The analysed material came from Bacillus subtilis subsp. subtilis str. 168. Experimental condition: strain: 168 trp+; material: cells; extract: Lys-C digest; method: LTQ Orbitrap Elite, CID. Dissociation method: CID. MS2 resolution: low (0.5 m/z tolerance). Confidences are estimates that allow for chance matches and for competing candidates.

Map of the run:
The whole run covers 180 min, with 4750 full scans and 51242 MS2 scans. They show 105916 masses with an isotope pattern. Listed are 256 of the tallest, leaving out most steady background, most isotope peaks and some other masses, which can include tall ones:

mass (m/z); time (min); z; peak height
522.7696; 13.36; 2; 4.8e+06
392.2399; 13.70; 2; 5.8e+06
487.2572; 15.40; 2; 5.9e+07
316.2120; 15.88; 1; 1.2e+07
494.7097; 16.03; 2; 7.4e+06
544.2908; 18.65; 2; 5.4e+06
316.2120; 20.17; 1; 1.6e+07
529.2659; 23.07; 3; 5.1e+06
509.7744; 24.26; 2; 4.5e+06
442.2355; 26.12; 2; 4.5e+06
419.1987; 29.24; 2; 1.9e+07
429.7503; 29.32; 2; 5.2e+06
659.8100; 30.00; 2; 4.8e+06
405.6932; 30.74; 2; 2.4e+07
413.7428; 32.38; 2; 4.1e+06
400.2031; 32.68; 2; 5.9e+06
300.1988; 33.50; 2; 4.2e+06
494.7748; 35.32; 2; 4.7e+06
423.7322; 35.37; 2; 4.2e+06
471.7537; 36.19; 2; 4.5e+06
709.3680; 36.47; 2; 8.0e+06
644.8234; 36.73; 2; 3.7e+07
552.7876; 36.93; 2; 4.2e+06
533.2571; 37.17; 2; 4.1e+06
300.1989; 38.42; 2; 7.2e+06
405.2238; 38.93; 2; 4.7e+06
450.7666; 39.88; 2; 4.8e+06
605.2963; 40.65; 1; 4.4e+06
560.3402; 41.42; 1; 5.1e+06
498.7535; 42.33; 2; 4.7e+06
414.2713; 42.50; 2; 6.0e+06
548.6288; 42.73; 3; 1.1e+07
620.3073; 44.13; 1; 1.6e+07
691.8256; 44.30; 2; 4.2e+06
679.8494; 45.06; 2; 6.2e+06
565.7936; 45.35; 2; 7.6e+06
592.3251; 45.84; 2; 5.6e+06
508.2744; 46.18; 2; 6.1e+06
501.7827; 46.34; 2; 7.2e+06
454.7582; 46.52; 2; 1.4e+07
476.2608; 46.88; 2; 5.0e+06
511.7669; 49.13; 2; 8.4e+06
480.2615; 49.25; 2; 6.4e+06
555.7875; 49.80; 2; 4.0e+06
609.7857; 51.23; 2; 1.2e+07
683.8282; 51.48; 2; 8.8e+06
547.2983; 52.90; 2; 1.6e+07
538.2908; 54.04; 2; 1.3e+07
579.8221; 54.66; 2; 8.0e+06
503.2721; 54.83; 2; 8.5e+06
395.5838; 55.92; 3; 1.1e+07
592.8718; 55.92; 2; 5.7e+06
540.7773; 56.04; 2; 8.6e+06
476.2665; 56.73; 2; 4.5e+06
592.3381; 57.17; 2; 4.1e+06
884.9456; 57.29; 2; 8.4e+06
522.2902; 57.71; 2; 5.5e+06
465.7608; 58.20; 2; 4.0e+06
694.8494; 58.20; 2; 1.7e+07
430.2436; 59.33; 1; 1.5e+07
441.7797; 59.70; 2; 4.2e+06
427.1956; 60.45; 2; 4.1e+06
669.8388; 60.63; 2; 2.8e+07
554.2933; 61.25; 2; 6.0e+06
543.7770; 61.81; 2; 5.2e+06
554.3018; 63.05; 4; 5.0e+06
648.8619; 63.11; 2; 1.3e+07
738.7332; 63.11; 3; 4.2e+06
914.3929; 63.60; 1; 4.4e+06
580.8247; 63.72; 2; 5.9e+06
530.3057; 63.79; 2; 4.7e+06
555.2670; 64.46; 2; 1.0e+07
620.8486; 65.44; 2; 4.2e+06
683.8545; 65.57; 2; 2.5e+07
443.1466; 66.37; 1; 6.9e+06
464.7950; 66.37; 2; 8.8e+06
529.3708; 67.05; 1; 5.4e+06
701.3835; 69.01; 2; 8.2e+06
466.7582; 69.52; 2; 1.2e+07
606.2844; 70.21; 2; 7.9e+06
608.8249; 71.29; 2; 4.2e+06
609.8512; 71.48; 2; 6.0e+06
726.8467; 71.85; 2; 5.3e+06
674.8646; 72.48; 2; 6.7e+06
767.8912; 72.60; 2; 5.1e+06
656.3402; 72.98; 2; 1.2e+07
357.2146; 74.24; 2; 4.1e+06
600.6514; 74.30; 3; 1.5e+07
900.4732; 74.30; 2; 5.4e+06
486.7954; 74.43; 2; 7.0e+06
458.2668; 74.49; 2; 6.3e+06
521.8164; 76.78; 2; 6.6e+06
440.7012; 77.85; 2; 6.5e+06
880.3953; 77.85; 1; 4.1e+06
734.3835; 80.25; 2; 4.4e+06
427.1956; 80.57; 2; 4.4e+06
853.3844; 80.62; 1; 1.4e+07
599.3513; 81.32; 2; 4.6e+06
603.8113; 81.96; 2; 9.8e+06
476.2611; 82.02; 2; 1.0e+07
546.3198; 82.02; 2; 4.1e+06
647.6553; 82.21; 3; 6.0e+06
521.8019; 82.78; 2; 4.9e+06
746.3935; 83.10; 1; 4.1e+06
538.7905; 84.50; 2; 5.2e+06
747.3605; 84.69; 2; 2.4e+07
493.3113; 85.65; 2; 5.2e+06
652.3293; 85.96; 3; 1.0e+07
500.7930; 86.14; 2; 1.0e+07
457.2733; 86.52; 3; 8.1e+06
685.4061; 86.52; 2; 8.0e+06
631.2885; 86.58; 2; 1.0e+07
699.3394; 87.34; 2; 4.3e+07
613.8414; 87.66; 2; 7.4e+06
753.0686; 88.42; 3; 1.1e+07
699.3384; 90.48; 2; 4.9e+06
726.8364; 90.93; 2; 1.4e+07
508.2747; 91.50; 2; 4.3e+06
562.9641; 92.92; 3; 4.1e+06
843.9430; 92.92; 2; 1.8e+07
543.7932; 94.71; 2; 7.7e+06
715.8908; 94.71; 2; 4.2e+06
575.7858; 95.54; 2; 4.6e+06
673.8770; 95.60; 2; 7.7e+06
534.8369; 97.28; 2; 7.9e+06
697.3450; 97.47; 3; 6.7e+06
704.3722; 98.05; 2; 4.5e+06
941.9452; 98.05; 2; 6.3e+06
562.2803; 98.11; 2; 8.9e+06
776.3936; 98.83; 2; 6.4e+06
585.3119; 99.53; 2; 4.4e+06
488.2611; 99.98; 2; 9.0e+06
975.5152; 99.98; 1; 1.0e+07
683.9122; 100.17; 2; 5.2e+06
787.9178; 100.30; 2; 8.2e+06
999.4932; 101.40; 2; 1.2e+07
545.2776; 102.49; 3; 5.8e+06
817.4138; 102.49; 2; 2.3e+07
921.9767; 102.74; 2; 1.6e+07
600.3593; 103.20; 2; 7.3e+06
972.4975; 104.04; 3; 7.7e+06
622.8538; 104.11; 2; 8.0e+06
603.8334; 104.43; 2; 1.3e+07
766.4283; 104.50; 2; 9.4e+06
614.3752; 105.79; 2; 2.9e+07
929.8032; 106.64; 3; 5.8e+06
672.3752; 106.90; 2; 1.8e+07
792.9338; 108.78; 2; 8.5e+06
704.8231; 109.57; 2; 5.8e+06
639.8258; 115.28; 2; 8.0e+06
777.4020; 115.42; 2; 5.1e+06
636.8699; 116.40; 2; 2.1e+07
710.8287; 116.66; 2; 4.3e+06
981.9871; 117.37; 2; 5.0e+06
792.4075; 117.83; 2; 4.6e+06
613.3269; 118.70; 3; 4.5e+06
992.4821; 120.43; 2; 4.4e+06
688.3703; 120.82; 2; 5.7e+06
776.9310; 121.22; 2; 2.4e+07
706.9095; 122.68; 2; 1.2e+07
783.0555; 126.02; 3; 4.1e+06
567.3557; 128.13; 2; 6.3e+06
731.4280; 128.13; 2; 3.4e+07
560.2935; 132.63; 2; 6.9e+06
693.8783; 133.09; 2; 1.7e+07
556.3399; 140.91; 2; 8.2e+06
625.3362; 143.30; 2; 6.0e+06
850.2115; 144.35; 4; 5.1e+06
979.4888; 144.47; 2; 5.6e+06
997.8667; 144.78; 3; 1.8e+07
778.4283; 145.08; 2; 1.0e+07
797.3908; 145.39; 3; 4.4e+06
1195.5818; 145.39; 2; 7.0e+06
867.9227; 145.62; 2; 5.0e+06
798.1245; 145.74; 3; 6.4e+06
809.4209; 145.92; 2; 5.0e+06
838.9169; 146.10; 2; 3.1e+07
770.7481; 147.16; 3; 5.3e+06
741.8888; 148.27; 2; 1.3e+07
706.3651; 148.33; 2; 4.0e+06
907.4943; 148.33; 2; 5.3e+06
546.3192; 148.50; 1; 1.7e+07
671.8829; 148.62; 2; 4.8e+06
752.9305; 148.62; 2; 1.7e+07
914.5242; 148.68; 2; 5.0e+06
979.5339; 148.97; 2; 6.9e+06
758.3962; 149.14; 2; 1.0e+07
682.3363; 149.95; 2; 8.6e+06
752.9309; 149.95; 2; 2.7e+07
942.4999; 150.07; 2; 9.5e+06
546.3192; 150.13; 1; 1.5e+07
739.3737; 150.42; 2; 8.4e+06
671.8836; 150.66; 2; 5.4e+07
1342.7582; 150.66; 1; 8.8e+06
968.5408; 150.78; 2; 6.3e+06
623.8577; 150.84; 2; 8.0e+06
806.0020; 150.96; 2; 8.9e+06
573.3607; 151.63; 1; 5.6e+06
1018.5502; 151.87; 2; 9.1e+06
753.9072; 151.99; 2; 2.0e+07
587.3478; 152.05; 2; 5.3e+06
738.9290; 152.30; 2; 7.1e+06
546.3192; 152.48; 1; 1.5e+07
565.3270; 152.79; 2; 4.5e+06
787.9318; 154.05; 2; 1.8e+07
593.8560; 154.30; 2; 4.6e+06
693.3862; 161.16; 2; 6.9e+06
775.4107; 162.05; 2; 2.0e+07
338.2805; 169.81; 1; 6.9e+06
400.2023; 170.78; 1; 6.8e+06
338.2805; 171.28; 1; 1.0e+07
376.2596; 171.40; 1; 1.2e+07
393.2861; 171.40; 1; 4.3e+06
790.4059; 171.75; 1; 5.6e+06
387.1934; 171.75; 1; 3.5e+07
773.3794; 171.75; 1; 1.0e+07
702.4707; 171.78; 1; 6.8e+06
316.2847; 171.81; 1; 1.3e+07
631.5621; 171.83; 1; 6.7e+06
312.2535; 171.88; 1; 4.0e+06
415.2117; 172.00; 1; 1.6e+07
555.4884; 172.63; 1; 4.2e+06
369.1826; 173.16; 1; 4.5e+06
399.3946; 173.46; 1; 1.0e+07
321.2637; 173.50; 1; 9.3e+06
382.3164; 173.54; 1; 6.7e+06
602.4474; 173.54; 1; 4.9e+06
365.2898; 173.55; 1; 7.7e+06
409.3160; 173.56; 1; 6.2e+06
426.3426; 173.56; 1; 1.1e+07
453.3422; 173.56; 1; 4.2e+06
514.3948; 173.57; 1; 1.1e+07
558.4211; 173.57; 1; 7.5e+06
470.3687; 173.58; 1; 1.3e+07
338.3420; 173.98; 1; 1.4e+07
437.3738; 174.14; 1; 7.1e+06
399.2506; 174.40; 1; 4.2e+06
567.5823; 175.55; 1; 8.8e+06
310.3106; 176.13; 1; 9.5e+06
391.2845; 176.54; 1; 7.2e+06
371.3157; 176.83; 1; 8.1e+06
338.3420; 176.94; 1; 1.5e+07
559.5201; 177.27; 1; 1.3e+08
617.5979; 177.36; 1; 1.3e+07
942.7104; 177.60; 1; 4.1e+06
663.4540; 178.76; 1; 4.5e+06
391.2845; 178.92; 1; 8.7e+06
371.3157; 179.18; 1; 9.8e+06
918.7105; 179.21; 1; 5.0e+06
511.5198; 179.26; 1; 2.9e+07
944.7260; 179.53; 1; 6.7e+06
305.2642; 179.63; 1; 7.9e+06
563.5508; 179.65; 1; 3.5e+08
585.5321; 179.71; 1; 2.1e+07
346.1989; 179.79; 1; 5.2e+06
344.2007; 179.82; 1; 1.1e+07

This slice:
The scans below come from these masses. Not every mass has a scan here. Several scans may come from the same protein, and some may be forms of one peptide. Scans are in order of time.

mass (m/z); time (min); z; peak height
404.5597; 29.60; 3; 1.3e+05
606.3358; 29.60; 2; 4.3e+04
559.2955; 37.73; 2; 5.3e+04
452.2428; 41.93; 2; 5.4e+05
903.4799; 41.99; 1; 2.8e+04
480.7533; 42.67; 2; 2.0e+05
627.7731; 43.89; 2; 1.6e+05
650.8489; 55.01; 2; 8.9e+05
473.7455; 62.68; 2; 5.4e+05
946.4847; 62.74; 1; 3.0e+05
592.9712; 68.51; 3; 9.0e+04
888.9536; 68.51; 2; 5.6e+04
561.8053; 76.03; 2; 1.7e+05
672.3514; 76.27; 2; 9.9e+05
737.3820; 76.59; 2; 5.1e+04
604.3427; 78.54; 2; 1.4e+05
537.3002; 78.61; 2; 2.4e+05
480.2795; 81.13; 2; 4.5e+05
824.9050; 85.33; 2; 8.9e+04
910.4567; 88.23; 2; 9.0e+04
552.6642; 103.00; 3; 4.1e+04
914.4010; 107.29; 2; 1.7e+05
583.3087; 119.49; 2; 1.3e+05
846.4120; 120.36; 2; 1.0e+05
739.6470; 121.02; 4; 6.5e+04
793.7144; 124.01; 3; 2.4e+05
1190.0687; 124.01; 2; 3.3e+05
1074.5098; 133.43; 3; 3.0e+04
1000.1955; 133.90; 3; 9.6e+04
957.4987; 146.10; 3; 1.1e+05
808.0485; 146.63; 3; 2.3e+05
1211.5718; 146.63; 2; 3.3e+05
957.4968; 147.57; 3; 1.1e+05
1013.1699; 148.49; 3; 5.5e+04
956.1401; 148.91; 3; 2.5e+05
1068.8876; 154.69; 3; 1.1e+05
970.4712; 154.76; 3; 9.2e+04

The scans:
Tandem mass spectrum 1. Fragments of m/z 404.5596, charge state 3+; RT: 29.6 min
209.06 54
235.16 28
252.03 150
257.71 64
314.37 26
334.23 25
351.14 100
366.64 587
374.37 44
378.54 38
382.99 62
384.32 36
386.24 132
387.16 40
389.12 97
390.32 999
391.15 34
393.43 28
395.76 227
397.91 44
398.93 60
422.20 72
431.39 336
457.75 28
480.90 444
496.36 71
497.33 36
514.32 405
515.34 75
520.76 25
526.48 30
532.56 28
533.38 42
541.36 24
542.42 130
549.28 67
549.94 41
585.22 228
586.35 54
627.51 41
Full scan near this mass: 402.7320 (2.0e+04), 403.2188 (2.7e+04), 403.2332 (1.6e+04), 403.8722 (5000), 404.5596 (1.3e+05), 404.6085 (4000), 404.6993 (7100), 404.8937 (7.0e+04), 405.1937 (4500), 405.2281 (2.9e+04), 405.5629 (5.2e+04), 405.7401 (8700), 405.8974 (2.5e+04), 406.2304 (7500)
Fragment annotation: y5 at 514.32, y5(2+) at 257.71, y6 at 627.51, y7(2+) at 395.76, y8(2+) at 431.39, y9(2+) at 480.90, y10(2+) at 549.28, y10(3+) at 366.64, b2 at 252.03, b3 at 351.14, b4 at 422.20, b5 at 585.22, b10(2+) at 533.38, b7-H2O(2+) at 389.12, y5 isotope at 515.34, b5 isotope at 586.35
Candidate sequences:
1. [Carbamyl]-AHVAYIPRGGK 85%

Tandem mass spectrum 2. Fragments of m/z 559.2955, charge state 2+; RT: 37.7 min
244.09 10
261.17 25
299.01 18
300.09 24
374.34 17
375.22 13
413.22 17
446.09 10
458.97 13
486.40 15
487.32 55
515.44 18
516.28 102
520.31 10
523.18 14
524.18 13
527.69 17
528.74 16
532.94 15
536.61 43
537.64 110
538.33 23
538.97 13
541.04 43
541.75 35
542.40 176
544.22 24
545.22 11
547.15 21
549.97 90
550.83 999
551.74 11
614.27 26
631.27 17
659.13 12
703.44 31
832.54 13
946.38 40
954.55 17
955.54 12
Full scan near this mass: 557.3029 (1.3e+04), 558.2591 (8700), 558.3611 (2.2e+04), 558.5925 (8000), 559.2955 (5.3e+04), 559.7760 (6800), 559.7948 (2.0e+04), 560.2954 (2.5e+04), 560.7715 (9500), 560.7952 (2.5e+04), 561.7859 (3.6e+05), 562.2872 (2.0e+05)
Fragment annotation: y2 at 261.17, y4 at 487.32, y6 at 703.44, y8 at 946.38, b4 at 516.28, b5-NH3 at 614.27, p-H2O(2+) at 549.97
Candidate sequences:
1. [Carbamyl]-KNETDLLNK 60%
2. K[Carbamyl]NETDLLNK 30%

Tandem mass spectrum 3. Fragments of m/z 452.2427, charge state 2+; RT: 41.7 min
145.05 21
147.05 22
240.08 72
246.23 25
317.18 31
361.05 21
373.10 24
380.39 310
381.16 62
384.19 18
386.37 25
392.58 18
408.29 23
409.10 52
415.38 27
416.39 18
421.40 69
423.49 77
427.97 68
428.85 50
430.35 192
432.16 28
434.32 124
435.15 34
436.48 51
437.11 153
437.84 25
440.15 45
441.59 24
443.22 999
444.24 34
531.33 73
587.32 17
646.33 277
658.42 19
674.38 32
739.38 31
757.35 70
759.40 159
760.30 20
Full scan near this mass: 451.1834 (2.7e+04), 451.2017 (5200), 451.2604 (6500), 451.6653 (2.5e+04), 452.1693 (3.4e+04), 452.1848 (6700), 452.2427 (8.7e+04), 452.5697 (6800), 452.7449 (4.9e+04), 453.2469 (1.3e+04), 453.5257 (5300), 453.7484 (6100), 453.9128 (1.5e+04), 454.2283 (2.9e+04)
Fragment annotation: y1 at 147.05, y2 at 246.23, y3 at 317.18, y5 at 531.33, y6 at 646.33, y7 at 759.40, y7(2+) at 380.39, b2 at 145.05, b4 at 373.10, b6 at 587.32, b8 at 757.35, b3-H2O at 240.08, b8-H2O at 739.38, p-H2O(2+) at 443.22, y7 isotope at 760.30
Candidate sequences:
1. GSLDDVAVK 99%

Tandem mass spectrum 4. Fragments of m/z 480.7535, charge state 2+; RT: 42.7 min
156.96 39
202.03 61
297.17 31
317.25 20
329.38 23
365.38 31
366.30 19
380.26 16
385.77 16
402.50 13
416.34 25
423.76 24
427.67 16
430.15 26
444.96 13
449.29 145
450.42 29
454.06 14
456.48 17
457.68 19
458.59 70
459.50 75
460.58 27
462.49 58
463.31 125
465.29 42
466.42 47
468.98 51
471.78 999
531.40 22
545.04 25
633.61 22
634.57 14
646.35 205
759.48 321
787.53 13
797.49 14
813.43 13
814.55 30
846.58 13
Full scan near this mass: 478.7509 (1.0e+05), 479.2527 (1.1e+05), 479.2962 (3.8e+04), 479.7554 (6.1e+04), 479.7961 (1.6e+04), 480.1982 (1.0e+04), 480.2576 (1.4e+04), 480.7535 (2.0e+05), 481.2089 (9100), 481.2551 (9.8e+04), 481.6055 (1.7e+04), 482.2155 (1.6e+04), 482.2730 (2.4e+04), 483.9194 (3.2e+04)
Compared with scan 3, the neutral mass is about 57.02 Da heavier. Shared peaks include that scan's y3, y5, y6 and y7. Shifted by that mass: scan 3's b2 to 202.03, b4 to 430.15, b8 to 814.55.
Fragment annotation: y3 at 317.25, y4 at 416.34, y5 at 531.40, y6 at 646.35, y7 at 759.48, y8(2+) at 423.76, b2 at 202.03, b4 at 430.15, b8 at 814.55, b3-H2O at 297.17, p-H2O(2+) at 471.78
Candidate sequences:
1. [Carbamidomethyl]-GSLDDVAVK 85%

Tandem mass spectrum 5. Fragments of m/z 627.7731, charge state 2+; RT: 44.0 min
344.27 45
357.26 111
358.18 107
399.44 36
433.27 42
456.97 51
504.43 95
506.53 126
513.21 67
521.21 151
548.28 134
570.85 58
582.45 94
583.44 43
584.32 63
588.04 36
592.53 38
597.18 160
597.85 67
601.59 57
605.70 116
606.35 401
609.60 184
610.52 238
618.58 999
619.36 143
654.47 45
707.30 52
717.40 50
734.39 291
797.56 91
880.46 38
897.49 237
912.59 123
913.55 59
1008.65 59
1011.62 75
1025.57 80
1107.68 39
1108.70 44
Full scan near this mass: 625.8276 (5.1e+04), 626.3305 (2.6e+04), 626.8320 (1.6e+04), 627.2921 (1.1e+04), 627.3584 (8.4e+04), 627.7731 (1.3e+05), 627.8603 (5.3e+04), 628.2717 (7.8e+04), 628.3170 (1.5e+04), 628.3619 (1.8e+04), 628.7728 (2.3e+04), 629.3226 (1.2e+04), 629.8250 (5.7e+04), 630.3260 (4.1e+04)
Fragment annotation: y3 at 433.27, y4 at 548.28, y5 at 734.39, y6 at 897.49, y7 at 1025.57, y7(2+) at 513.21, y8(2+) at 570.85, b3 at 358.18, b4 at 521.21, b5 at 707.30, y5-NH3 at 717.40, y6-NH3 at 880.46, y7-H2O(2+) at 504.43, p-H2O(2+) at 618.58
Candidate sequences:
1. NDQYWDK[Carbamyl]DK 85%

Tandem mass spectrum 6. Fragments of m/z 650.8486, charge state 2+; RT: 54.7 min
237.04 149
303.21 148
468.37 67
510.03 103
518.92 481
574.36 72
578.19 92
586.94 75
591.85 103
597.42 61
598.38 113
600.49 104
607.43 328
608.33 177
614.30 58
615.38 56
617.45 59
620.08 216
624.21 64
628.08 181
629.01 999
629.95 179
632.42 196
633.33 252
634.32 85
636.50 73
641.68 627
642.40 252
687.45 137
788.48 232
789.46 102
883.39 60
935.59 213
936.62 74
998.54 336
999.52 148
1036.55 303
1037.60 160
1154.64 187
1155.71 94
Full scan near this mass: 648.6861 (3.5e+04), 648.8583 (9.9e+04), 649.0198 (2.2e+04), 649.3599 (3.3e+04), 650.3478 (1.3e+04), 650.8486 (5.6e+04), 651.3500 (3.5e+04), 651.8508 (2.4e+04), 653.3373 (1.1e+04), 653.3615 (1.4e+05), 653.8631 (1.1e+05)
Fragment annotation: y3 at 303.21, y5 at 574.36, y6 at 687.45, y7 at 788.48, y8 at 935.59, y8(2+) at 468.37, y9 at 1036.55, y9(2+) at 518.92, y10(2+) at 600.49, b5 at 614.30, b7 at 883.39, b8 at 998.54, b10 at 1154.64, y9-H2O(2+) at 510.03, a2 at 237.04, p-H2O(2+) at 641.68, y7 isotope at 789.46, y8 isotope at 936.62, b8 isotope at 999.52, y9 isotope at 1037.60, b10 isotope at 1155.71
Candidate sequences:
1. TYTFTIRDGVK 99%

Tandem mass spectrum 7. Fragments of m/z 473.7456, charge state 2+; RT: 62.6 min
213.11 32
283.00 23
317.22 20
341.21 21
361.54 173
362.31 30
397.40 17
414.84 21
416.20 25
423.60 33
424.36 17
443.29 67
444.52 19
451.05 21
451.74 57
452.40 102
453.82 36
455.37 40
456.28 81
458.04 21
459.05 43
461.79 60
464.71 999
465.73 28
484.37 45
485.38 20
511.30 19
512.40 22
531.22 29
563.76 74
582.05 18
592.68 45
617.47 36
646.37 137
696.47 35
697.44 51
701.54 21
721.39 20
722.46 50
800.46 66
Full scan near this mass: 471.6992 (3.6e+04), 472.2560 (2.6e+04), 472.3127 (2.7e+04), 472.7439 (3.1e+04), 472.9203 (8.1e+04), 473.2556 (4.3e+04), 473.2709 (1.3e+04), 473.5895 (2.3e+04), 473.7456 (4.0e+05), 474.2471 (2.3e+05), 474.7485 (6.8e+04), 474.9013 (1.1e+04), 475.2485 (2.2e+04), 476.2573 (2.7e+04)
Relative to scan 4, the neutral mass is about 14.02 Da lighter. The peaks in common include that scan's y3 and y6. Shifted by that mass: scan 4's b4 to 416.20, b8 to 800.46.
Fragment annotation: y3 at 317.22, y6 at 646.37, b4 at 416.20, b5 at 531.22, b8 at 800.46, p-H2O(2+) at 464.71
Candidate sequences:
1. [Carbamyl]-GSLDDVAVK 85%

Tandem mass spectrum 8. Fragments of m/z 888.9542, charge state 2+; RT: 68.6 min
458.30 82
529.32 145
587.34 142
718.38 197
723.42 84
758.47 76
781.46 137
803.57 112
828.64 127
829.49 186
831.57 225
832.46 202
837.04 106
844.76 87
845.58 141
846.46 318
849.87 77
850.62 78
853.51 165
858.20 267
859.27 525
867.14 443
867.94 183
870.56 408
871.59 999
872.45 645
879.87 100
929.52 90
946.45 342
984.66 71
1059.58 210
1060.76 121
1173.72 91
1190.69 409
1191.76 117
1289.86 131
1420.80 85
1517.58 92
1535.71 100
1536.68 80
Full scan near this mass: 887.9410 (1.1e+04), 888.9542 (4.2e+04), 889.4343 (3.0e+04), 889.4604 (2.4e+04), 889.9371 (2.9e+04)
Fragment annotation: y7 at 832.46, y8 at 946.45, y10 at 1190.69, y11 at 1289.86, y12 at 1420.80, y13 at 1535.71, b5 at 587.34, b7 at 831.57, b10 at 1173.72, y8-NH3 at 929.52, y6 or b6 at 718.38, y9 or b9 at 1059.58, p-H2O(2+) at 879.87, y10 isotope at 1191.76, y13 isotope at 1536.68
Candidate sequences:
1. KIDMVMINNNNTELK 99%

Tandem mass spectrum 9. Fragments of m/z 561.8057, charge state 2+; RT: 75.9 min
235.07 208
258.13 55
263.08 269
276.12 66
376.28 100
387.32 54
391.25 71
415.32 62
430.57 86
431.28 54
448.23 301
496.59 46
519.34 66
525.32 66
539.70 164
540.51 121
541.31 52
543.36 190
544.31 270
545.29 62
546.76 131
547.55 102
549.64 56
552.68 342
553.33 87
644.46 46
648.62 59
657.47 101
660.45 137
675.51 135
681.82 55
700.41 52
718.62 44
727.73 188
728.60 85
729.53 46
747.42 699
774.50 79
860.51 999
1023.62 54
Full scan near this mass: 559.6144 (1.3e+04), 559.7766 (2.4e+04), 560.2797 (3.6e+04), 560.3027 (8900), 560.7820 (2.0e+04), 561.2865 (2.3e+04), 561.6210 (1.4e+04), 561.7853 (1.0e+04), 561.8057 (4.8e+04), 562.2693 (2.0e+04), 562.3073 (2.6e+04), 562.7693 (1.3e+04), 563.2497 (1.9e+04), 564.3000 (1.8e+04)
Fragment annotation: y2 at 276.12, y3 at 391.25, y4 at 448.23, y6 at 660.45, y7 at 747.42, y8 at 860.51, y9 at 1023.62, b2 at 263.08, b3 at 376.28, b6 at 675.51, y2-H2O at 258.13, y5-H2O at 543.36, b6-H2O at 657.47, a2 at 235.07, b5-H2O or y5-NH3 at 544.31, p-H2O(2+) at 552.68
Candidate sequences:
1. VYISVLGDEK 99%

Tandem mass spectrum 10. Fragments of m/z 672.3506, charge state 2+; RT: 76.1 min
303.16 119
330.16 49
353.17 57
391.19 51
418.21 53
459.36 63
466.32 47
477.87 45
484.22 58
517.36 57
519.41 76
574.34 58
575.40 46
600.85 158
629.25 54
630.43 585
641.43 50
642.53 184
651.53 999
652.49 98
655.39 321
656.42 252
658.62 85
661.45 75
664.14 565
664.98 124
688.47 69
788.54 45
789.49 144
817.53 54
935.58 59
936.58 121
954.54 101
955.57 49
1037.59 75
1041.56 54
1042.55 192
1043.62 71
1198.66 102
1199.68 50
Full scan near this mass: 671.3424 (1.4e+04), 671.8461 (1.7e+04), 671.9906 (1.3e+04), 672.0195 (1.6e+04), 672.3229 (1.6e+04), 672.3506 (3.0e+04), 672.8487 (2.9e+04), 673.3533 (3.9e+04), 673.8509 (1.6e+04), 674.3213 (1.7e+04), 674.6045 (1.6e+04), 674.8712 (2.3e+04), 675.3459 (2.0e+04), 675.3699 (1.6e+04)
Against scan 6, this peptide measures about 43.00 Da heavier. Shared peaks include that scan's y3, y5, y7 and y8. Moved by the same mass: that scan's b8 to 1041.56.
Fragment annotation: y3 at 303.16, y4 at 418.21, y5 at 574.34, y7 at 788.54, y8 at 935.58, b8 at 1041.56, b3-H2O at 391.19, a5 at 629.25
Candidate sequences:
1. [Carbamyl]-TYTFTIRDGVK 70%

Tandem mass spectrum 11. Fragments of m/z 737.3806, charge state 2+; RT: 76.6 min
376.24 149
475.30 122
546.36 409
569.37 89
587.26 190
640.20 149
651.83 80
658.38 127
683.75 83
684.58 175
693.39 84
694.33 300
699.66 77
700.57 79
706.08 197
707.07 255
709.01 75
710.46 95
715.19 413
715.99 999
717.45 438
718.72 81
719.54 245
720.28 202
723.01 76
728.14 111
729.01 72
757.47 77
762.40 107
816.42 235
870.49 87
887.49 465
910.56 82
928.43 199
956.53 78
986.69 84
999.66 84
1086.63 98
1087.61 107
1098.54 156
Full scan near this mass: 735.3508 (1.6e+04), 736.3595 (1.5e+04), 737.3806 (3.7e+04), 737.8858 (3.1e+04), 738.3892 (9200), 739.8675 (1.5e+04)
Against scan 3, this peptide measures about 570.28 Da heavier. Recurring here: scan 3's b6 and b8. Shifted by that mass: that scan's y1 to 717.45 (y6 here), y2 to 816.42 (y7 here), y3 to 887.49 (y8 here).
Fragment annotation: y3 at 376.24, y4 at 475.30, y5 at 546.36, y6 at 717.45, y7 at 816.42, y8 at 887.49, y9 at 986.69, y13(2+) at 709.01, b6 at 587.26, b7 at 658.38, b8 at 757.47, b9 at 928.43, b10 at 999.66, b11 at 1098.54, y8-NH3 at 870.49, b6-H2O at 569.37, b9-H2O at 910.56
Candidate sequences:
1. GSLDDVAVK[Carbamyl]AVNDK 90%

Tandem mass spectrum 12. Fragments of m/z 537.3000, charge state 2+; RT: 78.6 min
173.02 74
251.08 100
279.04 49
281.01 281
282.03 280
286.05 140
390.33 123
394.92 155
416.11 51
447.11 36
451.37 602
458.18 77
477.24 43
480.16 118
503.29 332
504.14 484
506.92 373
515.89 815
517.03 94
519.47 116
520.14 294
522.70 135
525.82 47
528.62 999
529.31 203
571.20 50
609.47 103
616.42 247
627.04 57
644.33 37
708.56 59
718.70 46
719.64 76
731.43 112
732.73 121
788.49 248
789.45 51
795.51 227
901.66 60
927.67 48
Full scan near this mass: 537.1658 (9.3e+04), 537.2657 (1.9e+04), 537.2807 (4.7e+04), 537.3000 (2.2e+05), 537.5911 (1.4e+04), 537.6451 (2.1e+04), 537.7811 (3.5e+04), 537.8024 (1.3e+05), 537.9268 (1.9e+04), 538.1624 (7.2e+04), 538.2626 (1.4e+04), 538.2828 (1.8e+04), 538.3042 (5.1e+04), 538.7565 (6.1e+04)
Fragment annotation: y3 at 390.33, y4 at 503.29, y5 at 616.42, y6 at 731.43, y7 at 788.49, y7(2+) at 394.92, y8 at 901.66, y8(2+) at 451.37, b1 at 173.02, b2 at 286.05, b4 at 458.18, b5 at 571.20, b8 at 927.67, p-H2O(2+) at 528.62, y7 isotope at 789.45
Candidate sequences:
1. [Carbamyl]-ELGDIISRK 90%

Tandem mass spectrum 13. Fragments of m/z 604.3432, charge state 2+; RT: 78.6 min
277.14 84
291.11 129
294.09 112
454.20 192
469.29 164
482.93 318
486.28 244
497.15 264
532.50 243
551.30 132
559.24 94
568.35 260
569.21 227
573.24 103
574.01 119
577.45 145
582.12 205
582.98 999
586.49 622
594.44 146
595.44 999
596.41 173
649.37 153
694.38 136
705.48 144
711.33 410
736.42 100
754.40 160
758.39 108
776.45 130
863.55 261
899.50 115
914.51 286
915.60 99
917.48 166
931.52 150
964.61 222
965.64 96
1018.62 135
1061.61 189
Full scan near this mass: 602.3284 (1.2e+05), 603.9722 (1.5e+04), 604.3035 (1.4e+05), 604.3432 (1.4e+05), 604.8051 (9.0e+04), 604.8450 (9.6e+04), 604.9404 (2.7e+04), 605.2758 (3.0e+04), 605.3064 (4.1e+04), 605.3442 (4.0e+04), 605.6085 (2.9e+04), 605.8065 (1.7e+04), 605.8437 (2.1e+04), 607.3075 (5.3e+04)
Fragment annotation: y2 at 294.09, y6 at 705.48, y7 at 776.45, y8 at 863.55, y9 at 964.61, y9(2+) at 482.93, y10(2+) at 532.50, b7 at 758.39, b9 at 914.51, b10 at 1061.61, p-H2O(2+) at 595.44, b9 isotope at 915.60, y9 isotope at 965.64
Candidate sequences:
1. [Carbamyl]-TVTSAVRGVFK 85%

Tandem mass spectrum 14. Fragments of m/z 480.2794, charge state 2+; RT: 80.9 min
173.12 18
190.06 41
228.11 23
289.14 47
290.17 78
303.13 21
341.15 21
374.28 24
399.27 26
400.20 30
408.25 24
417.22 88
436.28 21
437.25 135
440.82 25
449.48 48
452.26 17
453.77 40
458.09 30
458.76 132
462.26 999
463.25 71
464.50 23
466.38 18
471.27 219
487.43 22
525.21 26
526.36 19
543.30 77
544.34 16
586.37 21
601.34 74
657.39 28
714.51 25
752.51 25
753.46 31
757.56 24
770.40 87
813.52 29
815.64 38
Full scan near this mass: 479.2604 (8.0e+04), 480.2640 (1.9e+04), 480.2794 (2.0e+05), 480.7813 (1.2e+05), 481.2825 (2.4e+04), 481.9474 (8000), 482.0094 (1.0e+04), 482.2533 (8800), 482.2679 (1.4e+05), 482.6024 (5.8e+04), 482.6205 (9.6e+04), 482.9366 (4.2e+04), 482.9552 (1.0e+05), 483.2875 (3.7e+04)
Fragment annotation: y1 at 190.06, y2 at 303.13, y3 at 417.22, y6 at 757.56, b5 at 543.30, b6 at 657.39, b7 at 770.40, y3-H2O at 399.27, y3-NH3 at 400.20, b5-H2O at 525.21, b7-H2O at 752.51, b7-NH3 at 753.46, p-H2O(2+) at 471.27, b5 isotope at 544.34
Candidate sequences:
1. TTLNINIK[Carbamyl] 45%
2. [Carbamyl]-TTLNINIK 40%

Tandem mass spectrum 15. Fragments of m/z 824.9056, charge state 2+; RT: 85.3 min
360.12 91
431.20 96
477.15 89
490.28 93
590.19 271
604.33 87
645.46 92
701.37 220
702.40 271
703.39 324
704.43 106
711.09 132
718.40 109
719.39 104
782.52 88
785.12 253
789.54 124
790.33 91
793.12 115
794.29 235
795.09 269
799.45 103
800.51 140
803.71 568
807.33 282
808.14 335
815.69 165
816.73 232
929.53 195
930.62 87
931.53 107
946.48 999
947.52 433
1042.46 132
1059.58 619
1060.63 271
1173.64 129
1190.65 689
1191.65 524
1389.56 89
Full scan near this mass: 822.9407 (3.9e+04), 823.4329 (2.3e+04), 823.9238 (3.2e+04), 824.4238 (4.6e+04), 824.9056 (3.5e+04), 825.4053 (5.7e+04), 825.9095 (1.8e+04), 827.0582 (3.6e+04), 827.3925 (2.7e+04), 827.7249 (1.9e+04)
Against scan 8, this peptide measures about 128.10 Da lighter. Shared peaks include that scan's y8 and y10. Shifted by that mass: that scan's b7 to 703.39 (b6 here).
Fragment annotation: y4 at 490.28, y5 at 604.33, y6 at 718.40, y8 at 946.48, y9 at 1059.58, y10 at 1190.65, y11(2+) at 645.46, y12(2+) at 711.09, b3 at 360.12, b5 at 590.19, b6 at 703.39, b8 at 931.53, b12 at 1389.56, y6-NH3 at 701.37, y8-NH3 at 929.53, y9-NH3 at 1042.46, y10-NH3 at 1173.64, b7-H2O at 799.45, a4 at 431.20, b6 isotope at 704.43, y8-NH3 isotope at 930.62, y8 isotope at 947.52, y9 isotope at 1060.63, y10 isotope at 1191.65
Candidate sequences:
1. IDMVMINNNNTELK 99%

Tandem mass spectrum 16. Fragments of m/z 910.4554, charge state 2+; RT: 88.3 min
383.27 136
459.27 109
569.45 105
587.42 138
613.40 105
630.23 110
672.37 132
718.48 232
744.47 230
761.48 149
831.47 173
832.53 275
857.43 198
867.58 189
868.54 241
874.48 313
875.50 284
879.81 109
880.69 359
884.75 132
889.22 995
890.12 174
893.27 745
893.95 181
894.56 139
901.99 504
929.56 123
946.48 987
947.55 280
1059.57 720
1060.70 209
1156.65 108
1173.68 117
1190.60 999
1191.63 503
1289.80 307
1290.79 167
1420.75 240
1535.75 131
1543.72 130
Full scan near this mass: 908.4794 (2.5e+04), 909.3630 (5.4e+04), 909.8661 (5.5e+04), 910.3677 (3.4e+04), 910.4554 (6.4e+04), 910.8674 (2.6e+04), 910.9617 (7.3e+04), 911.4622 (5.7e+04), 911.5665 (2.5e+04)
Compared with scan 8, the neutral mass is about 43.00 Da heavier. The peaks in common include that scan's y7, y8, y10, y11, y12 and y13. Moved by the same mass: that scan's b5 to 630.23, b7 to 874.48.
Fragment annotation: y6 at 718.48, y7 at 832.53, y8 at 946.48, y9 at 1059.57, y10 at 1190.60, y11 at 1289.80, y12 at 1420.75, y13 at 1535.75, b5 at 630.23, b6 at 761.48, b7 at 874.48, y8-NH3 at 929.56, y10-NH3 at 1173.68, b3-NH3 at 383.27, b5-NH3 at 613.40, b6-NH3 at 744.47, b7-NH3 at 857.43, b13-NH3 at 1543.72, y8 isotope at 947.55, y9 isotope at 1060.70, y10 isotope at 1191.63, y11 isotope at 1290.79
Candidate sequences:
1. [Carbamyl]-KIDMVMINNNNTELK 60%
2. K[Carbamyl]IDMVMINNNNTELK 30%

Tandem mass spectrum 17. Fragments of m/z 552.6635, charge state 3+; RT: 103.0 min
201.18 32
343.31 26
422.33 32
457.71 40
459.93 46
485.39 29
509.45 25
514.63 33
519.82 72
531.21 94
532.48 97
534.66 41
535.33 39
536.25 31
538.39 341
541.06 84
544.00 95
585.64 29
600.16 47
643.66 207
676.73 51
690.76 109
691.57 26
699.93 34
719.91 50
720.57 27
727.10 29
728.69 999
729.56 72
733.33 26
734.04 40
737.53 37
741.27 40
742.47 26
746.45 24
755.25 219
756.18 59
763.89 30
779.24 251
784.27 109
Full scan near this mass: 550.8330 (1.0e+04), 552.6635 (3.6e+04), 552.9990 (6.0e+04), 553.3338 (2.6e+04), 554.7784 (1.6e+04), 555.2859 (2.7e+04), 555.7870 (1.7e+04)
Fragment annotation: y8(2+) at 422.33, y12(2+) at 643.66, y13(2+) at 699.93, y14(2+) at 728.69, y15(2+) at 779.24, b9(2+) at 485.39, b15(2+) at 755.25
Candidate sequences:
1. VTGLSK[Carbamyl]LARAVEAVAK 85%

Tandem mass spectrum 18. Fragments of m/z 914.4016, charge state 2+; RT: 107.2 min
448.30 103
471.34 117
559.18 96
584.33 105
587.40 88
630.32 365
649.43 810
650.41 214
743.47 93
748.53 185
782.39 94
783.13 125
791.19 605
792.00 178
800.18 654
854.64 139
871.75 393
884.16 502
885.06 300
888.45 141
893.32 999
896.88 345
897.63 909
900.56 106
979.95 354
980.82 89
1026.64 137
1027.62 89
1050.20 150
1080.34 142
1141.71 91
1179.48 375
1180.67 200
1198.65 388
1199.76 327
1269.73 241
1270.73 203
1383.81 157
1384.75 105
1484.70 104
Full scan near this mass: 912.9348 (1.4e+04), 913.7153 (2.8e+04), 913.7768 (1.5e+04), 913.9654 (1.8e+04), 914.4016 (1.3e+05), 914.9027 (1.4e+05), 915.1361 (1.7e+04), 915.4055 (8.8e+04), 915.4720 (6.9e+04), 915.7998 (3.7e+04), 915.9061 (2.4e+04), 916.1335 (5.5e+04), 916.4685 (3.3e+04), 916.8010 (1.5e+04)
Fragment annotation: y4 at 448.30, y6 at 649.43, y7 at 748.53, y9 at 1026.64, y10 at 1141.71, y11 at 1198.65, y12 at 1269.73, y13 at 1383.81, y14 at 1484.70, y15(2+) at 800.18, b4 at 559.18, b5 at 630.32, b10 at 1179.48, y6 isotope at 650.41, y9 isotope at 1027.62, y11 isotope at 1199.76, y12 isotope at 1270.73, y13 isotope at 1384.75
Candidate sequences:
1. [Carbamyl]-WNTNAGDDYVSNGPFK 85%

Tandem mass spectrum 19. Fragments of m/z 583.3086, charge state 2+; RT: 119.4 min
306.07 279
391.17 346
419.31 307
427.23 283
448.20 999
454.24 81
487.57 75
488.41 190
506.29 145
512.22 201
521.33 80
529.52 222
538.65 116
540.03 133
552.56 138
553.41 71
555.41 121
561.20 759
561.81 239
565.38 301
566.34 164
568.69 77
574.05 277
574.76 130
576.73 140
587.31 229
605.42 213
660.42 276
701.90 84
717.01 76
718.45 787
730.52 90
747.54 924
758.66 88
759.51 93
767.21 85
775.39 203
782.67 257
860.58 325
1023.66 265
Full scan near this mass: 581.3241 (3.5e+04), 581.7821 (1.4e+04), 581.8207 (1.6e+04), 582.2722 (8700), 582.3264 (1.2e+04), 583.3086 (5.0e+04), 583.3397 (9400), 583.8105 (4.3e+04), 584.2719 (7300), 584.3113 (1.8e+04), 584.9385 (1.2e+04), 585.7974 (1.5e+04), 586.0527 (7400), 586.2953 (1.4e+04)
Against scan 9, this peptide measures about 43.01 Da heavier. Shared peaks include that scan's y3, y4, y6, y7, y8 and y9. Shifted by that mass: that scan's b2 to 306.07, b3 to 419.31, b6 to 718.45.
Fragment annotation: y3 at 391.17, y4 at 448.20, y5 at 561.20, y6 at 660.42, y7 at 747.54, y8 at 860.58, y9 at 1023.66, y9(2+) at 512.22, b2 at 306.07, b3 at 419.31, b4 at 506.29, b5 at 605.42, b6 at 718.45, b7 at 775.39, b4-H2O at 488.41, b5-H2O at 587.31
Candidate sequences:
1. [Carbamyl]-VYISVLGDEK 90%

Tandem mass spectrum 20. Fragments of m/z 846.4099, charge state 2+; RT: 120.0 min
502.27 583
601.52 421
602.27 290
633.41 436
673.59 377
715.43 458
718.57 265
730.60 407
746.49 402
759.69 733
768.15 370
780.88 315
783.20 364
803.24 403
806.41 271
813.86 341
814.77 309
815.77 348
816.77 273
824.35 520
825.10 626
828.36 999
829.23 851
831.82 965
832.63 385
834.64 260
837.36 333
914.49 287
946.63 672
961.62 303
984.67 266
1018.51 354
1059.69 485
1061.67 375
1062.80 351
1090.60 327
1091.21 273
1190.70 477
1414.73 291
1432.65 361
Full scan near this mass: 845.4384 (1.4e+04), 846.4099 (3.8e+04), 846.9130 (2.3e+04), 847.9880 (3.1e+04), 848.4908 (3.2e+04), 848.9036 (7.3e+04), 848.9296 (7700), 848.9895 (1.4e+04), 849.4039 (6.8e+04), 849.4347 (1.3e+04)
Relative to scan 15, the neutral mass is about 43.01 Da heavier. Recurring here: that scan's y6, y8, y9 and y10. Moved by the same mass: scan 15's b5 to 633.41, b6 to 746.49, b12 to 1432.65.
Fragment annotation: y6 at 718.57, y8 at 946.63, y9 at 1059.69, y10 at 1190.70, b4 at 502.27, b5 at 633.41, b6 at 746.49, b12 at 1432.65, b12-H2O at 1414.73, p-H2O(2+) at 837.36
Candidate sequences:
1. [Carbamyl]-IDMVMINNNNTELK 85%

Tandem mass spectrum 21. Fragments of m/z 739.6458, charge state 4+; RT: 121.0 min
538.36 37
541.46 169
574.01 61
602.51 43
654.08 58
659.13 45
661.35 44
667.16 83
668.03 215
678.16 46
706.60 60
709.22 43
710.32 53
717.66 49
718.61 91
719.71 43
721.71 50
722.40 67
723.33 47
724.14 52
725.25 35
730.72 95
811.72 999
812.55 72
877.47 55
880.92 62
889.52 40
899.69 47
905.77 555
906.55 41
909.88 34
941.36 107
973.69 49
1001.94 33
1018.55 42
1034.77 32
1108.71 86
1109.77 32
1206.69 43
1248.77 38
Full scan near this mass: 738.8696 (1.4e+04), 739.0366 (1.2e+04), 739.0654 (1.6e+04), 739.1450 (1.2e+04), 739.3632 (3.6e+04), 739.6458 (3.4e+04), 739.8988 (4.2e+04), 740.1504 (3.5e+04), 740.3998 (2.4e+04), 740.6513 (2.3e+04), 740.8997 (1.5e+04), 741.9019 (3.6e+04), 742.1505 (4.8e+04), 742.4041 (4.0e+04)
Fragment annotation: y13(2+) at 706.60, y15(2+) at 811.72, y15(3+) at 541.46, y17(2+) at 905.77, y18(2+) at 941.36, b6 at 661.35, b8 at 889.52, b9(2+) at 538.36, b12(2+) at 668.03
Candidate sequences:
1. KFQAGELDWAGMPLGQLPTESLPTLKK 90%

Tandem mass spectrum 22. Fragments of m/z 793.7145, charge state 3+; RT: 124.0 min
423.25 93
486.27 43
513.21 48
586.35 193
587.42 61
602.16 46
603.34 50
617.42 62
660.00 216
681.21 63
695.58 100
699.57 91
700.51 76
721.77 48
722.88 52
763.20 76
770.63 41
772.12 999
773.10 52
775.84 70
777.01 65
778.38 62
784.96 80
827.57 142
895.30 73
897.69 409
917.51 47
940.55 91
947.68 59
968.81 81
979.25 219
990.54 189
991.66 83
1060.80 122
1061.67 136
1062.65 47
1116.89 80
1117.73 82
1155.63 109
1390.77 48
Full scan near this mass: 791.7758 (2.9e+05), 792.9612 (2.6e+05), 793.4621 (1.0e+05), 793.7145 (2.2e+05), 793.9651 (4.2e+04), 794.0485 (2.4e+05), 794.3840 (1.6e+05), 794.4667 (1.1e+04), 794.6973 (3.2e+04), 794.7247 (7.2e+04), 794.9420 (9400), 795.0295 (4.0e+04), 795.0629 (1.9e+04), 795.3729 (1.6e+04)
Fragment annotation: y3 at 423.25, y4 at 586.35, y5 at 699.57, y6 at 827.57, y7 at 990.54, y8 at 1061.67, y12(2+) at 784.96, y15(2+) at 947.68, b4 at 486.27, b8 at 940.55, b10 at 1155.63, b11(2+) at 660.00, b12(2+) at 695.58, b15(2+) at 897.69, b16(2+) at 979.25, b17(2+) at 1060.80, b18(2+) at 1116.89, y4 isotope at 587.42, y7 isotope at 991.66, y8 isotope at 1062.65
Candidate sequences:
1. WALDPNNESQYAYQLYYIK 99%

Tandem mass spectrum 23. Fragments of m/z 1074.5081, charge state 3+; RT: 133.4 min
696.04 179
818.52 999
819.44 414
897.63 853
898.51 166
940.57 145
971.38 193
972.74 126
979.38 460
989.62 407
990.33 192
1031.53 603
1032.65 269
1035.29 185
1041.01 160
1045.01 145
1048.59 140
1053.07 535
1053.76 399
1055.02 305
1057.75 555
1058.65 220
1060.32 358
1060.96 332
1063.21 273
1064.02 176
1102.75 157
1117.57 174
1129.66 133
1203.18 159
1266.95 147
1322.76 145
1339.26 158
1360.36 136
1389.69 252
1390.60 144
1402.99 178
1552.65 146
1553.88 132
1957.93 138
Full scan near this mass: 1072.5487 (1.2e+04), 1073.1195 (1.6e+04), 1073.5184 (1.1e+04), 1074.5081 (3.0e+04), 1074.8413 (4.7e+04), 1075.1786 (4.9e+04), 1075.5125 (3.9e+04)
Fragment annotation: y9 at 818.52, y10 at 989.62, y11 at 1102.75, b8 at 940.57, b12 at 1389.69, b13 at 1552.65, b15(2+) at 897.63, b16(2+) at 979.38, b17(2+) at 1060.32, b21(2+) at 1266.95, y9 isotope at 819.44, b12 isotope at 1390.60
Candidate sequences:
1. WALDPNNESQYAYQLYYIK[Carbamyl]GAEAANTGK 40%

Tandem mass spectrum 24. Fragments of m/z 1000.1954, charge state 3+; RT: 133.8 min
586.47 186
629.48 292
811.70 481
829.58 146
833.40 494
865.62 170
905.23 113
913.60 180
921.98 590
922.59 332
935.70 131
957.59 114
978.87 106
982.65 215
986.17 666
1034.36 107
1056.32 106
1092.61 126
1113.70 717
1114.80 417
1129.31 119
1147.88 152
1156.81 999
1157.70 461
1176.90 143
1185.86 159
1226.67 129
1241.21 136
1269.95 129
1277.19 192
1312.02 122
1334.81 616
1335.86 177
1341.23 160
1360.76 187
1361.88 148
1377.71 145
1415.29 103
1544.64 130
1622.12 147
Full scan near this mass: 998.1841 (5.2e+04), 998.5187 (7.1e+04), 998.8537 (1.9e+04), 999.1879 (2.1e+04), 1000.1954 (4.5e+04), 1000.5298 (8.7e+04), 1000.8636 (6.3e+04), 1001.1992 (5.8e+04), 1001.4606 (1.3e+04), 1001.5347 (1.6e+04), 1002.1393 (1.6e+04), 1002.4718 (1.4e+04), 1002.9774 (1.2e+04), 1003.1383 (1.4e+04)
Fragment annotation: y5 at 629.48, y7 at 829.58, y10 at 1156.81, y11 at 1269.95, y15(2+) at 833.40, b12 at 1334.81, b16(2+) at 865.62, b17(2+) at 921.98, b21(2+) at 1129.31, b22(2+) at 1185.86, b25(2+) at 1341.23, b22-H2O(2+) at 1176.90, y10 isotope at 1157.70, b12 isotope at 1335.86
Candidate sequences:
1. KFQAGELDWAGMPLGQLPTESLPTLK[Carbamyl]K 15%
2. [Carbamyl]-KFQAGELDWAGMPLGQLPTESLPTLKK 15%

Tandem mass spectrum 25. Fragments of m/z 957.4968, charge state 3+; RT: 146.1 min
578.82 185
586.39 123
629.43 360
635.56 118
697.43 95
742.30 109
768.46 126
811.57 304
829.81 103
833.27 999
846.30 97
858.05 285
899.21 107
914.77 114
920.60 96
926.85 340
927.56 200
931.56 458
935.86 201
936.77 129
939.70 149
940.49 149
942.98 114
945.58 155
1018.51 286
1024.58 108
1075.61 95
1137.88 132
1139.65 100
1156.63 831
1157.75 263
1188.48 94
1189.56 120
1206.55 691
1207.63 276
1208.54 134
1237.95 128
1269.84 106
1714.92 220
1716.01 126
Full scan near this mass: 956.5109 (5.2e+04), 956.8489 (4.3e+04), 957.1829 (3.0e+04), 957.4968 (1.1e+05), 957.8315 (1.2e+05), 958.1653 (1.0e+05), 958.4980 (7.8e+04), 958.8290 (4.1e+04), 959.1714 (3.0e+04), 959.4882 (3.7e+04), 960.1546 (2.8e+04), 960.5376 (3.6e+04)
Fragment annotation: y5 at 629.43, y10 at 1156.63, y10(2+) at 578.82, y11 at 1269.84, y11(2+) at 635.56, y15(2+) at 833.27, y17(2+) at 926.85, b9 at 1018.51, b10 at 1075.61, b11 at 1206.55, b16 at 1714.92, b16(2+) at 858.05, y7-H2O at 811.57, y10-NH3 at 1139.65, b11-H2O at 1188.48, b11-NH3 at 1189.56, y10 isotope at 1157.75, b11 isotope at 1207.63, b16 isotope at 1716.01
Candidate sequences:
1. FQAGELDWAGMPLGQLPTESLPTLK[Carbamyl]K 40%

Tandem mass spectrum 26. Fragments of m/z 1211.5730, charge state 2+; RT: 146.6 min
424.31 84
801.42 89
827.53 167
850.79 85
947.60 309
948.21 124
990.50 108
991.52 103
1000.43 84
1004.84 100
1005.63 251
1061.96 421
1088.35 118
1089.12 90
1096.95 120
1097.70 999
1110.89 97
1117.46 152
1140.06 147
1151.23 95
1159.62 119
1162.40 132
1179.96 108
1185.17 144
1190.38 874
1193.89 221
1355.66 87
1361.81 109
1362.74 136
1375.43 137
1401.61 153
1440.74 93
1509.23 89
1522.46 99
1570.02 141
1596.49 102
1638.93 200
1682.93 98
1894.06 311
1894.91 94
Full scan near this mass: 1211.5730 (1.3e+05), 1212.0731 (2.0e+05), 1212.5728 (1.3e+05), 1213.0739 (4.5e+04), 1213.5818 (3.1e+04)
Fragment annotation: y6 at 827.53, y7 at 990.50, y13 at 1682.93, y15 at 1894.06, y15(2+) at 947.60, b11 at 1361.81, y18-H2O(2+) at 1088.35, y17(2+) or y8 at 1061.96, y15 isotope at 1894.91
Candidate sequences:
1. [Carbamyl]-WALDPNNESQYAYQLYYIK 40%

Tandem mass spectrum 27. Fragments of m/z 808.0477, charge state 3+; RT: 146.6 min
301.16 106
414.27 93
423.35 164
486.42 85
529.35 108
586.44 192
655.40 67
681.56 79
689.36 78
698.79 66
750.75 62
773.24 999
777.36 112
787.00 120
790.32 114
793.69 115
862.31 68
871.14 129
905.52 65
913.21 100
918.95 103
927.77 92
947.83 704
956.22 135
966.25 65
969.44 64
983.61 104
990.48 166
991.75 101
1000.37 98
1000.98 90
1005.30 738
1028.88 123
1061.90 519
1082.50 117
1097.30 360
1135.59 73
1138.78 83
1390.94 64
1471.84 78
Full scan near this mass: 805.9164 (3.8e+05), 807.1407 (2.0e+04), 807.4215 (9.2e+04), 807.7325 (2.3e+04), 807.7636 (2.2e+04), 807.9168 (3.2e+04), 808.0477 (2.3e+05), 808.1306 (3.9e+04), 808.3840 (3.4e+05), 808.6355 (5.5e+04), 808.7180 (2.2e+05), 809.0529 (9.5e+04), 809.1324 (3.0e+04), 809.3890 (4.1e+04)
Against scan 22, the neutral mass is about 43.00 Da heavier. The peaks in common include that scan's y3, y4, y7 and y15(2+). Moved by the same mass, divided by the ion's charge: scan 22's b4 to 529.35, b8 to 983.61, b15(2+) to 918.95, b16(2+) to 1000.37, b18(2+) to 1138.78.
Fragment annotation: y3 at 423.35, y4 at 586.44, y7 at 990.48, y15(2+) at 947.83, y16(2+) at 1005.30, y17(2+) at 1061.90, y18(2+) at 1097.30, b2 at 301.16, b3 at 414.27, b4 at 529.35, b8 at 983.61, b14(2+) at 862.31, b15(2+) at 918.95, b16(2+) at 1000.37, b18(2+) at 1138.78, b16-H2O(2+) at 991.75
Candidate sequences:
1. [Carbamyl]-WALDPNNESQYAYQLYYIK 85%

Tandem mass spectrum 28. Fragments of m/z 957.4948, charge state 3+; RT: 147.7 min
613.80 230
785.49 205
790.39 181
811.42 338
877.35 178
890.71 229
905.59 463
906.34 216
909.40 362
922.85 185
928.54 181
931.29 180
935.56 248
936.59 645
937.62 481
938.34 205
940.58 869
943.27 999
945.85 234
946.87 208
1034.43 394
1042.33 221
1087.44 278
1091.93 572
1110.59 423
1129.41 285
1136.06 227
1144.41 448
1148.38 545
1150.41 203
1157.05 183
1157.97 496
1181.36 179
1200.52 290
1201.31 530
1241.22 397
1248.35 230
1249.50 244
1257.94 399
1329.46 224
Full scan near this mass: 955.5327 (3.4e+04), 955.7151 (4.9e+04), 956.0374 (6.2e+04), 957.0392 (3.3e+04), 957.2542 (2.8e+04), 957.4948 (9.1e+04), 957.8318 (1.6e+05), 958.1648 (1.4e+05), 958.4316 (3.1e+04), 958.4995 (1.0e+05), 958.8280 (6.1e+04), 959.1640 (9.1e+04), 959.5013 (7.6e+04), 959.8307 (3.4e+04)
Fragment annotation: y11(2+) at 613.80, y15(2+) at 811.42, y16(2+) at 877.35, y17(2+) at 905.59, y19(2+) at 1034.43, y20(2+) at 1091.93, y21(2+) at 1148.38, y23(2+) at 1241.22, b11 at 1249.50, b12-NH3 at 1329.46
Candidate sequences:
1. [Carbamyl]-FQAGELDWAGMPLGQLPTESLPTLKK 30%

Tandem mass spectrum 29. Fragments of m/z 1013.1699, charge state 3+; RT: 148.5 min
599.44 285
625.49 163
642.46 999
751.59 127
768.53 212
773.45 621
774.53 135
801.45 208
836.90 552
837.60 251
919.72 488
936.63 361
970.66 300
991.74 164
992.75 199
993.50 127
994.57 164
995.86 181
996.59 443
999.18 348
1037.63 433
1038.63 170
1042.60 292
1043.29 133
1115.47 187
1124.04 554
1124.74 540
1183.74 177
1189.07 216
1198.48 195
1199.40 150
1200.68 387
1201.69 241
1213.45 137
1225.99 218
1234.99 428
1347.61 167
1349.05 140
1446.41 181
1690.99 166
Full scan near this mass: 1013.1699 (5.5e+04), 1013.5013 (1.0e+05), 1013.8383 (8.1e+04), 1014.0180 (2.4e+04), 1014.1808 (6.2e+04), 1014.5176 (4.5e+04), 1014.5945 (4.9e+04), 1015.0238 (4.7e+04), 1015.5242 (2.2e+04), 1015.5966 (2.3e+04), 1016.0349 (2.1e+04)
Fragment annotation: y5 at 642.46, y6 at 773.45, y7 at 936.63, y8 at 1037.63, y9 at 1200.68, y10 at 1347.61, y20(2+) at 1234.99, y22(2+) at 1349.05, b7 at 768.53, b15 at 1690.99, b16(2+) at 919.72, b20(2+) at 1198.48, b24(2+) at 1446.41, y5-NH3 at 625.49, y9-NH3 at 1183.74, y16-H2O(2+) at 996.59, b14-H2O(2+) at 801.45, b15-H2O(2+) at 836.90, b18-H2O(2+) at 1042.60, b19-H2O(2+) at 1124.04, y6 isotope at 774.53, y8 isotope at 1038.63, y9 isotope at 1201.69
Candidate sequences:
1. VELNNPTPYFTELTAFYTYMPINK[Carbamyl]K 40%

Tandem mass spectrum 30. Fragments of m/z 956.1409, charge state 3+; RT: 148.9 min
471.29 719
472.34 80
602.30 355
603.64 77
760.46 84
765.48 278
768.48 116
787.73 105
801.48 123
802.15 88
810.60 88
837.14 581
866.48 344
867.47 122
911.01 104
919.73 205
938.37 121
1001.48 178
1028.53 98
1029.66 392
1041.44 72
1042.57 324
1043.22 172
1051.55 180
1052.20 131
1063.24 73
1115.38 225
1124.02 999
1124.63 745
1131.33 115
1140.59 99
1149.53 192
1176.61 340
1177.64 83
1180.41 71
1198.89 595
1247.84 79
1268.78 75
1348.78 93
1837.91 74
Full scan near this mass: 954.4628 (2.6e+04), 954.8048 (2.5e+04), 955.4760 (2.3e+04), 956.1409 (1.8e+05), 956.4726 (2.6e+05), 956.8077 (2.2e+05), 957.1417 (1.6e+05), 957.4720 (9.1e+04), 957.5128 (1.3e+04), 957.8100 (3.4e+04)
Fragment annotation: y4 at 471.29, y5 at 602.30, y6 at 765.48, y7 at 866.48, y8 at 1029.66, y9 at 1176.61, y10 at 1247.84, y11 at 1348.78, y19(2+) at 1149.53, b7 at 768.48, b9 at 1028.53, b14(2+) at 810.60, b16 at 1837.91, b16(2+) at 919.73, b18(2+) at 1051.55, b20(2+) at 1198.89, b14-H2O(2+) at 801.48, b15-H2O(2+) at 837.14, b18-H2O(2+) at 1042.57, b19-H2O(2+) at 1124.02, y16(2+) or b17(2+) at 1001.48, y4 isotope at 472.34, y7 isotope at 867.47, y9 isotope at 1177.64
Candidate sequences:
1. VELNNPTPYFTELTAFYTYMPINK 99%

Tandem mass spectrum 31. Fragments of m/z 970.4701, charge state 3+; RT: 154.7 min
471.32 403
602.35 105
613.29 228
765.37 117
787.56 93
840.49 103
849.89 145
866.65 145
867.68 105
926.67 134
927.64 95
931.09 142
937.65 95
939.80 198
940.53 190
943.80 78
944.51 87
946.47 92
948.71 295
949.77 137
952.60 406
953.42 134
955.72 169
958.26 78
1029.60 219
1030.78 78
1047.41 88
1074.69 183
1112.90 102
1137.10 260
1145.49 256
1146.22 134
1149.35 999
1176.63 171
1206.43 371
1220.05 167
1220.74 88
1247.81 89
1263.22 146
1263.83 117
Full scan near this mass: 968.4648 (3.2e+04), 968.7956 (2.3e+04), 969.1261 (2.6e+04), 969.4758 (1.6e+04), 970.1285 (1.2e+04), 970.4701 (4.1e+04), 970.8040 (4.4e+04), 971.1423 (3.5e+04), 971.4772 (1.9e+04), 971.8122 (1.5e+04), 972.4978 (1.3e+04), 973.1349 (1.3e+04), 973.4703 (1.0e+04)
Fragment annotation: y4 at 471.32, y5 at 602.35, y6 at 765.37, y8 at 1029.60, y9 at 1176.63, y19(2+) at 1149.35, y20(2+) at 1206.43, y21(2+) at 1263.22, b5 at 613.29, b20(2+) at 1220.05, y8 isotope at 1030.78
Candidate sequences:
1. [Carbamyl]-VELNNPTPYFTELTAFYTYMPINK 35%

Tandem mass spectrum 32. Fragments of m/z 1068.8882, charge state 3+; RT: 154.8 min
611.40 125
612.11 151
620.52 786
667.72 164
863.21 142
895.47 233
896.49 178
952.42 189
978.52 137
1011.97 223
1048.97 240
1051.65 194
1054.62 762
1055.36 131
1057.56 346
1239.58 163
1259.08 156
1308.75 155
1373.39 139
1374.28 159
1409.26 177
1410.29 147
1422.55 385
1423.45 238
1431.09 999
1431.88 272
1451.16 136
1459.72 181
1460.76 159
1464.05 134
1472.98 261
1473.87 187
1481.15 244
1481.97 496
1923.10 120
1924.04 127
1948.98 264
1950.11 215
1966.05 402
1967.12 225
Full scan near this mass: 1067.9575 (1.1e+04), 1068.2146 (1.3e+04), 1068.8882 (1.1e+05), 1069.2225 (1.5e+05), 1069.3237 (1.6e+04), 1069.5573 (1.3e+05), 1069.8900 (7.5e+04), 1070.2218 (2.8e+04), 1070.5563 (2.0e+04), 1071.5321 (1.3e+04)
Fragment annotation: none made
Candidate sequences: no reliable match

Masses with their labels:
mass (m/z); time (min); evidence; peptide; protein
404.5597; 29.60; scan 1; [Carbamyl]-AHVAYIPRGGK; folE
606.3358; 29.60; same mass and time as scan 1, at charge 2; [Carbamyl]-AHVAYIPRGGK; folE
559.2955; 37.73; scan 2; [Carbamyl]-KNETDLLNK (site uncertain); immR
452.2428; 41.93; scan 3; GSLDDVAVK; oppA
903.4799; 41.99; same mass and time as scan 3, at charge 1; GSLDDVAVK; oppA
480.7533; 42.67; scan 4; [Carbamidomethyl]-GSLDDVAVK; oppA
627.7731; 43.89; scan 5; NDQYWDK[Carbamyl]DK; oppA
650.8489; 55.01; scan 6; TYTFTIRDGVK; oppA
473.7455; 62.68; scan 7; [Carbamyl]-GSLDDVAVK; oppA
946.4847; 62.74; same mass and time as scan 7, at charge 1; [Carbamyl]-GSLDDVAVK; oppA
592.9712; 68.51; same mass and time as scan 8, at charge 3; KIDMVMINNNNTELK; oppA
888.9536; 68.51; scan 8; KIDMVMINNNNTELK; oppA
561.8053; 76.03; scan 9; VYISVLGDEK; rbfA
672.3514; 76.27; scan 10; [Carbamyl]-TYTFTIRDGVK (uncertain); oppA, if the peptide is right
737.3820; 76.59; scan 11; GSLDDVAVK[Carbamyl]AVNDK; oppA
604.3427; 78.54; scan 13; [Carbamyl]-TVTSAVRGVFK; folE
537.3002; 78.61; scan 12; [Carbamyl]-ELGDIISRK; rbfA
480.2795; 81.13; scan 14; TTLNINIK[Carbamyl] (site uncertain); oppA
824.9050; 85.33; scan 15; IDMVMINNNNTELK; oppA
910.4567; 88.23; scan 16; [Carbamyl]-KIDMVMINNNNTELK (site uncertain); oppA
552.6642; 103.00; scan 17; VTGLSK[Carbamyl]LARAVEAVAK; folE
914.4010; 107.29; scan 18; [Carbamyl]-WNTNAGDDYVSNGPFK; oppA
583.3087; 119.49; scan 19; [Carbamyl]-VYISVLGDEK; rbfA
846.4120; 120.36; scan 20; [Carbamyl]-IDMVMINNNNTELK; oppA
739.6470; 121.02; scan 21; KFQAGELDWAGMPLGQLPTESLPTLKK; oppA
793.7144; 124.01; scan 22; WALDPNNESQYAYQLYYIK; oppA
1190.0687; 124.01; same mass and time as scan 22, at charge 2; WALDPNNESQYAYQLYYIK; oppA
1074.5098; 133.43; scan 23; WALDPNNESQYAYQLYYIK[Carbamyl]GAEAANTGK (only a guess); oppA, if the peptide is right
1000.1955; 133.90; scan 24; KFQAGELDWAGMPLGQLPTESLPTLK[Carbamyl]K (only a guess); oppA, if the peptide is right
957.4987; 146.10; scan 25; FQAGELDWAGMPLGQLPTESLPTLK[Carbamyl]K (only a guess); oppA, if the peptide is right
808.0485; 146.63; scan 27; [Carbamyl]-WALDPNNESQYAYQLYYIK; oppA
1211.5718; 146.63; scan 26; [Carbamyl]-WALDPNNESQYAYQLYYIK (only a guess); oppA, if the peptide is right
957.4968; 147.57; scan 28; [Carbamyl]-FQAGELDWAGMPLGQLPTESLPTLKK (only a guess); oppA, if the peptide is right
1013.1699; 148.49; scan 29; VELNNPTPYFTELTAFYTYMPINK[Carbamyl]K (only a guess); a variant or close relative of oppA, if the peptide is right
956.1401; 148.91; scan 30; VELNNPTPYFTELTAFYTYMPINK; a variant or close relative of oppA
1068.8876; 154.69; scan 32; no label; -
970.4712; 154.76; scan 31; [Carbamyl]-VELNNPTPYFTELTAFYTYMPINK (only a guess); a variant or close relative of oppA, if the peptide is right

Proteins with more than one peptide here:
- Scans 1, 13 and 17: 3 peptides of GTP cyclohydrolase 1 (folE, P19465). These scans cover residues 89-115 and 163-173 of its 190 residues.
- Scans 3, 4, 5, 6, 7, 8, 11, 14, 15, 16, 18, 20, 21, 22, 27 and 30: 11 peptides of Oligopeptide-binding protein OppA (oppA, P24141) or of its close relatives. Scans 10, 23, 24, 25, 26, 28, 29 and 31 may belong here too.
- Scans 9, 12 and 19: 2 peptides of Ribosome-binding factor A (rbfA, P32731). These scans cover residues 15-23 and 48-57 of its 117 residues.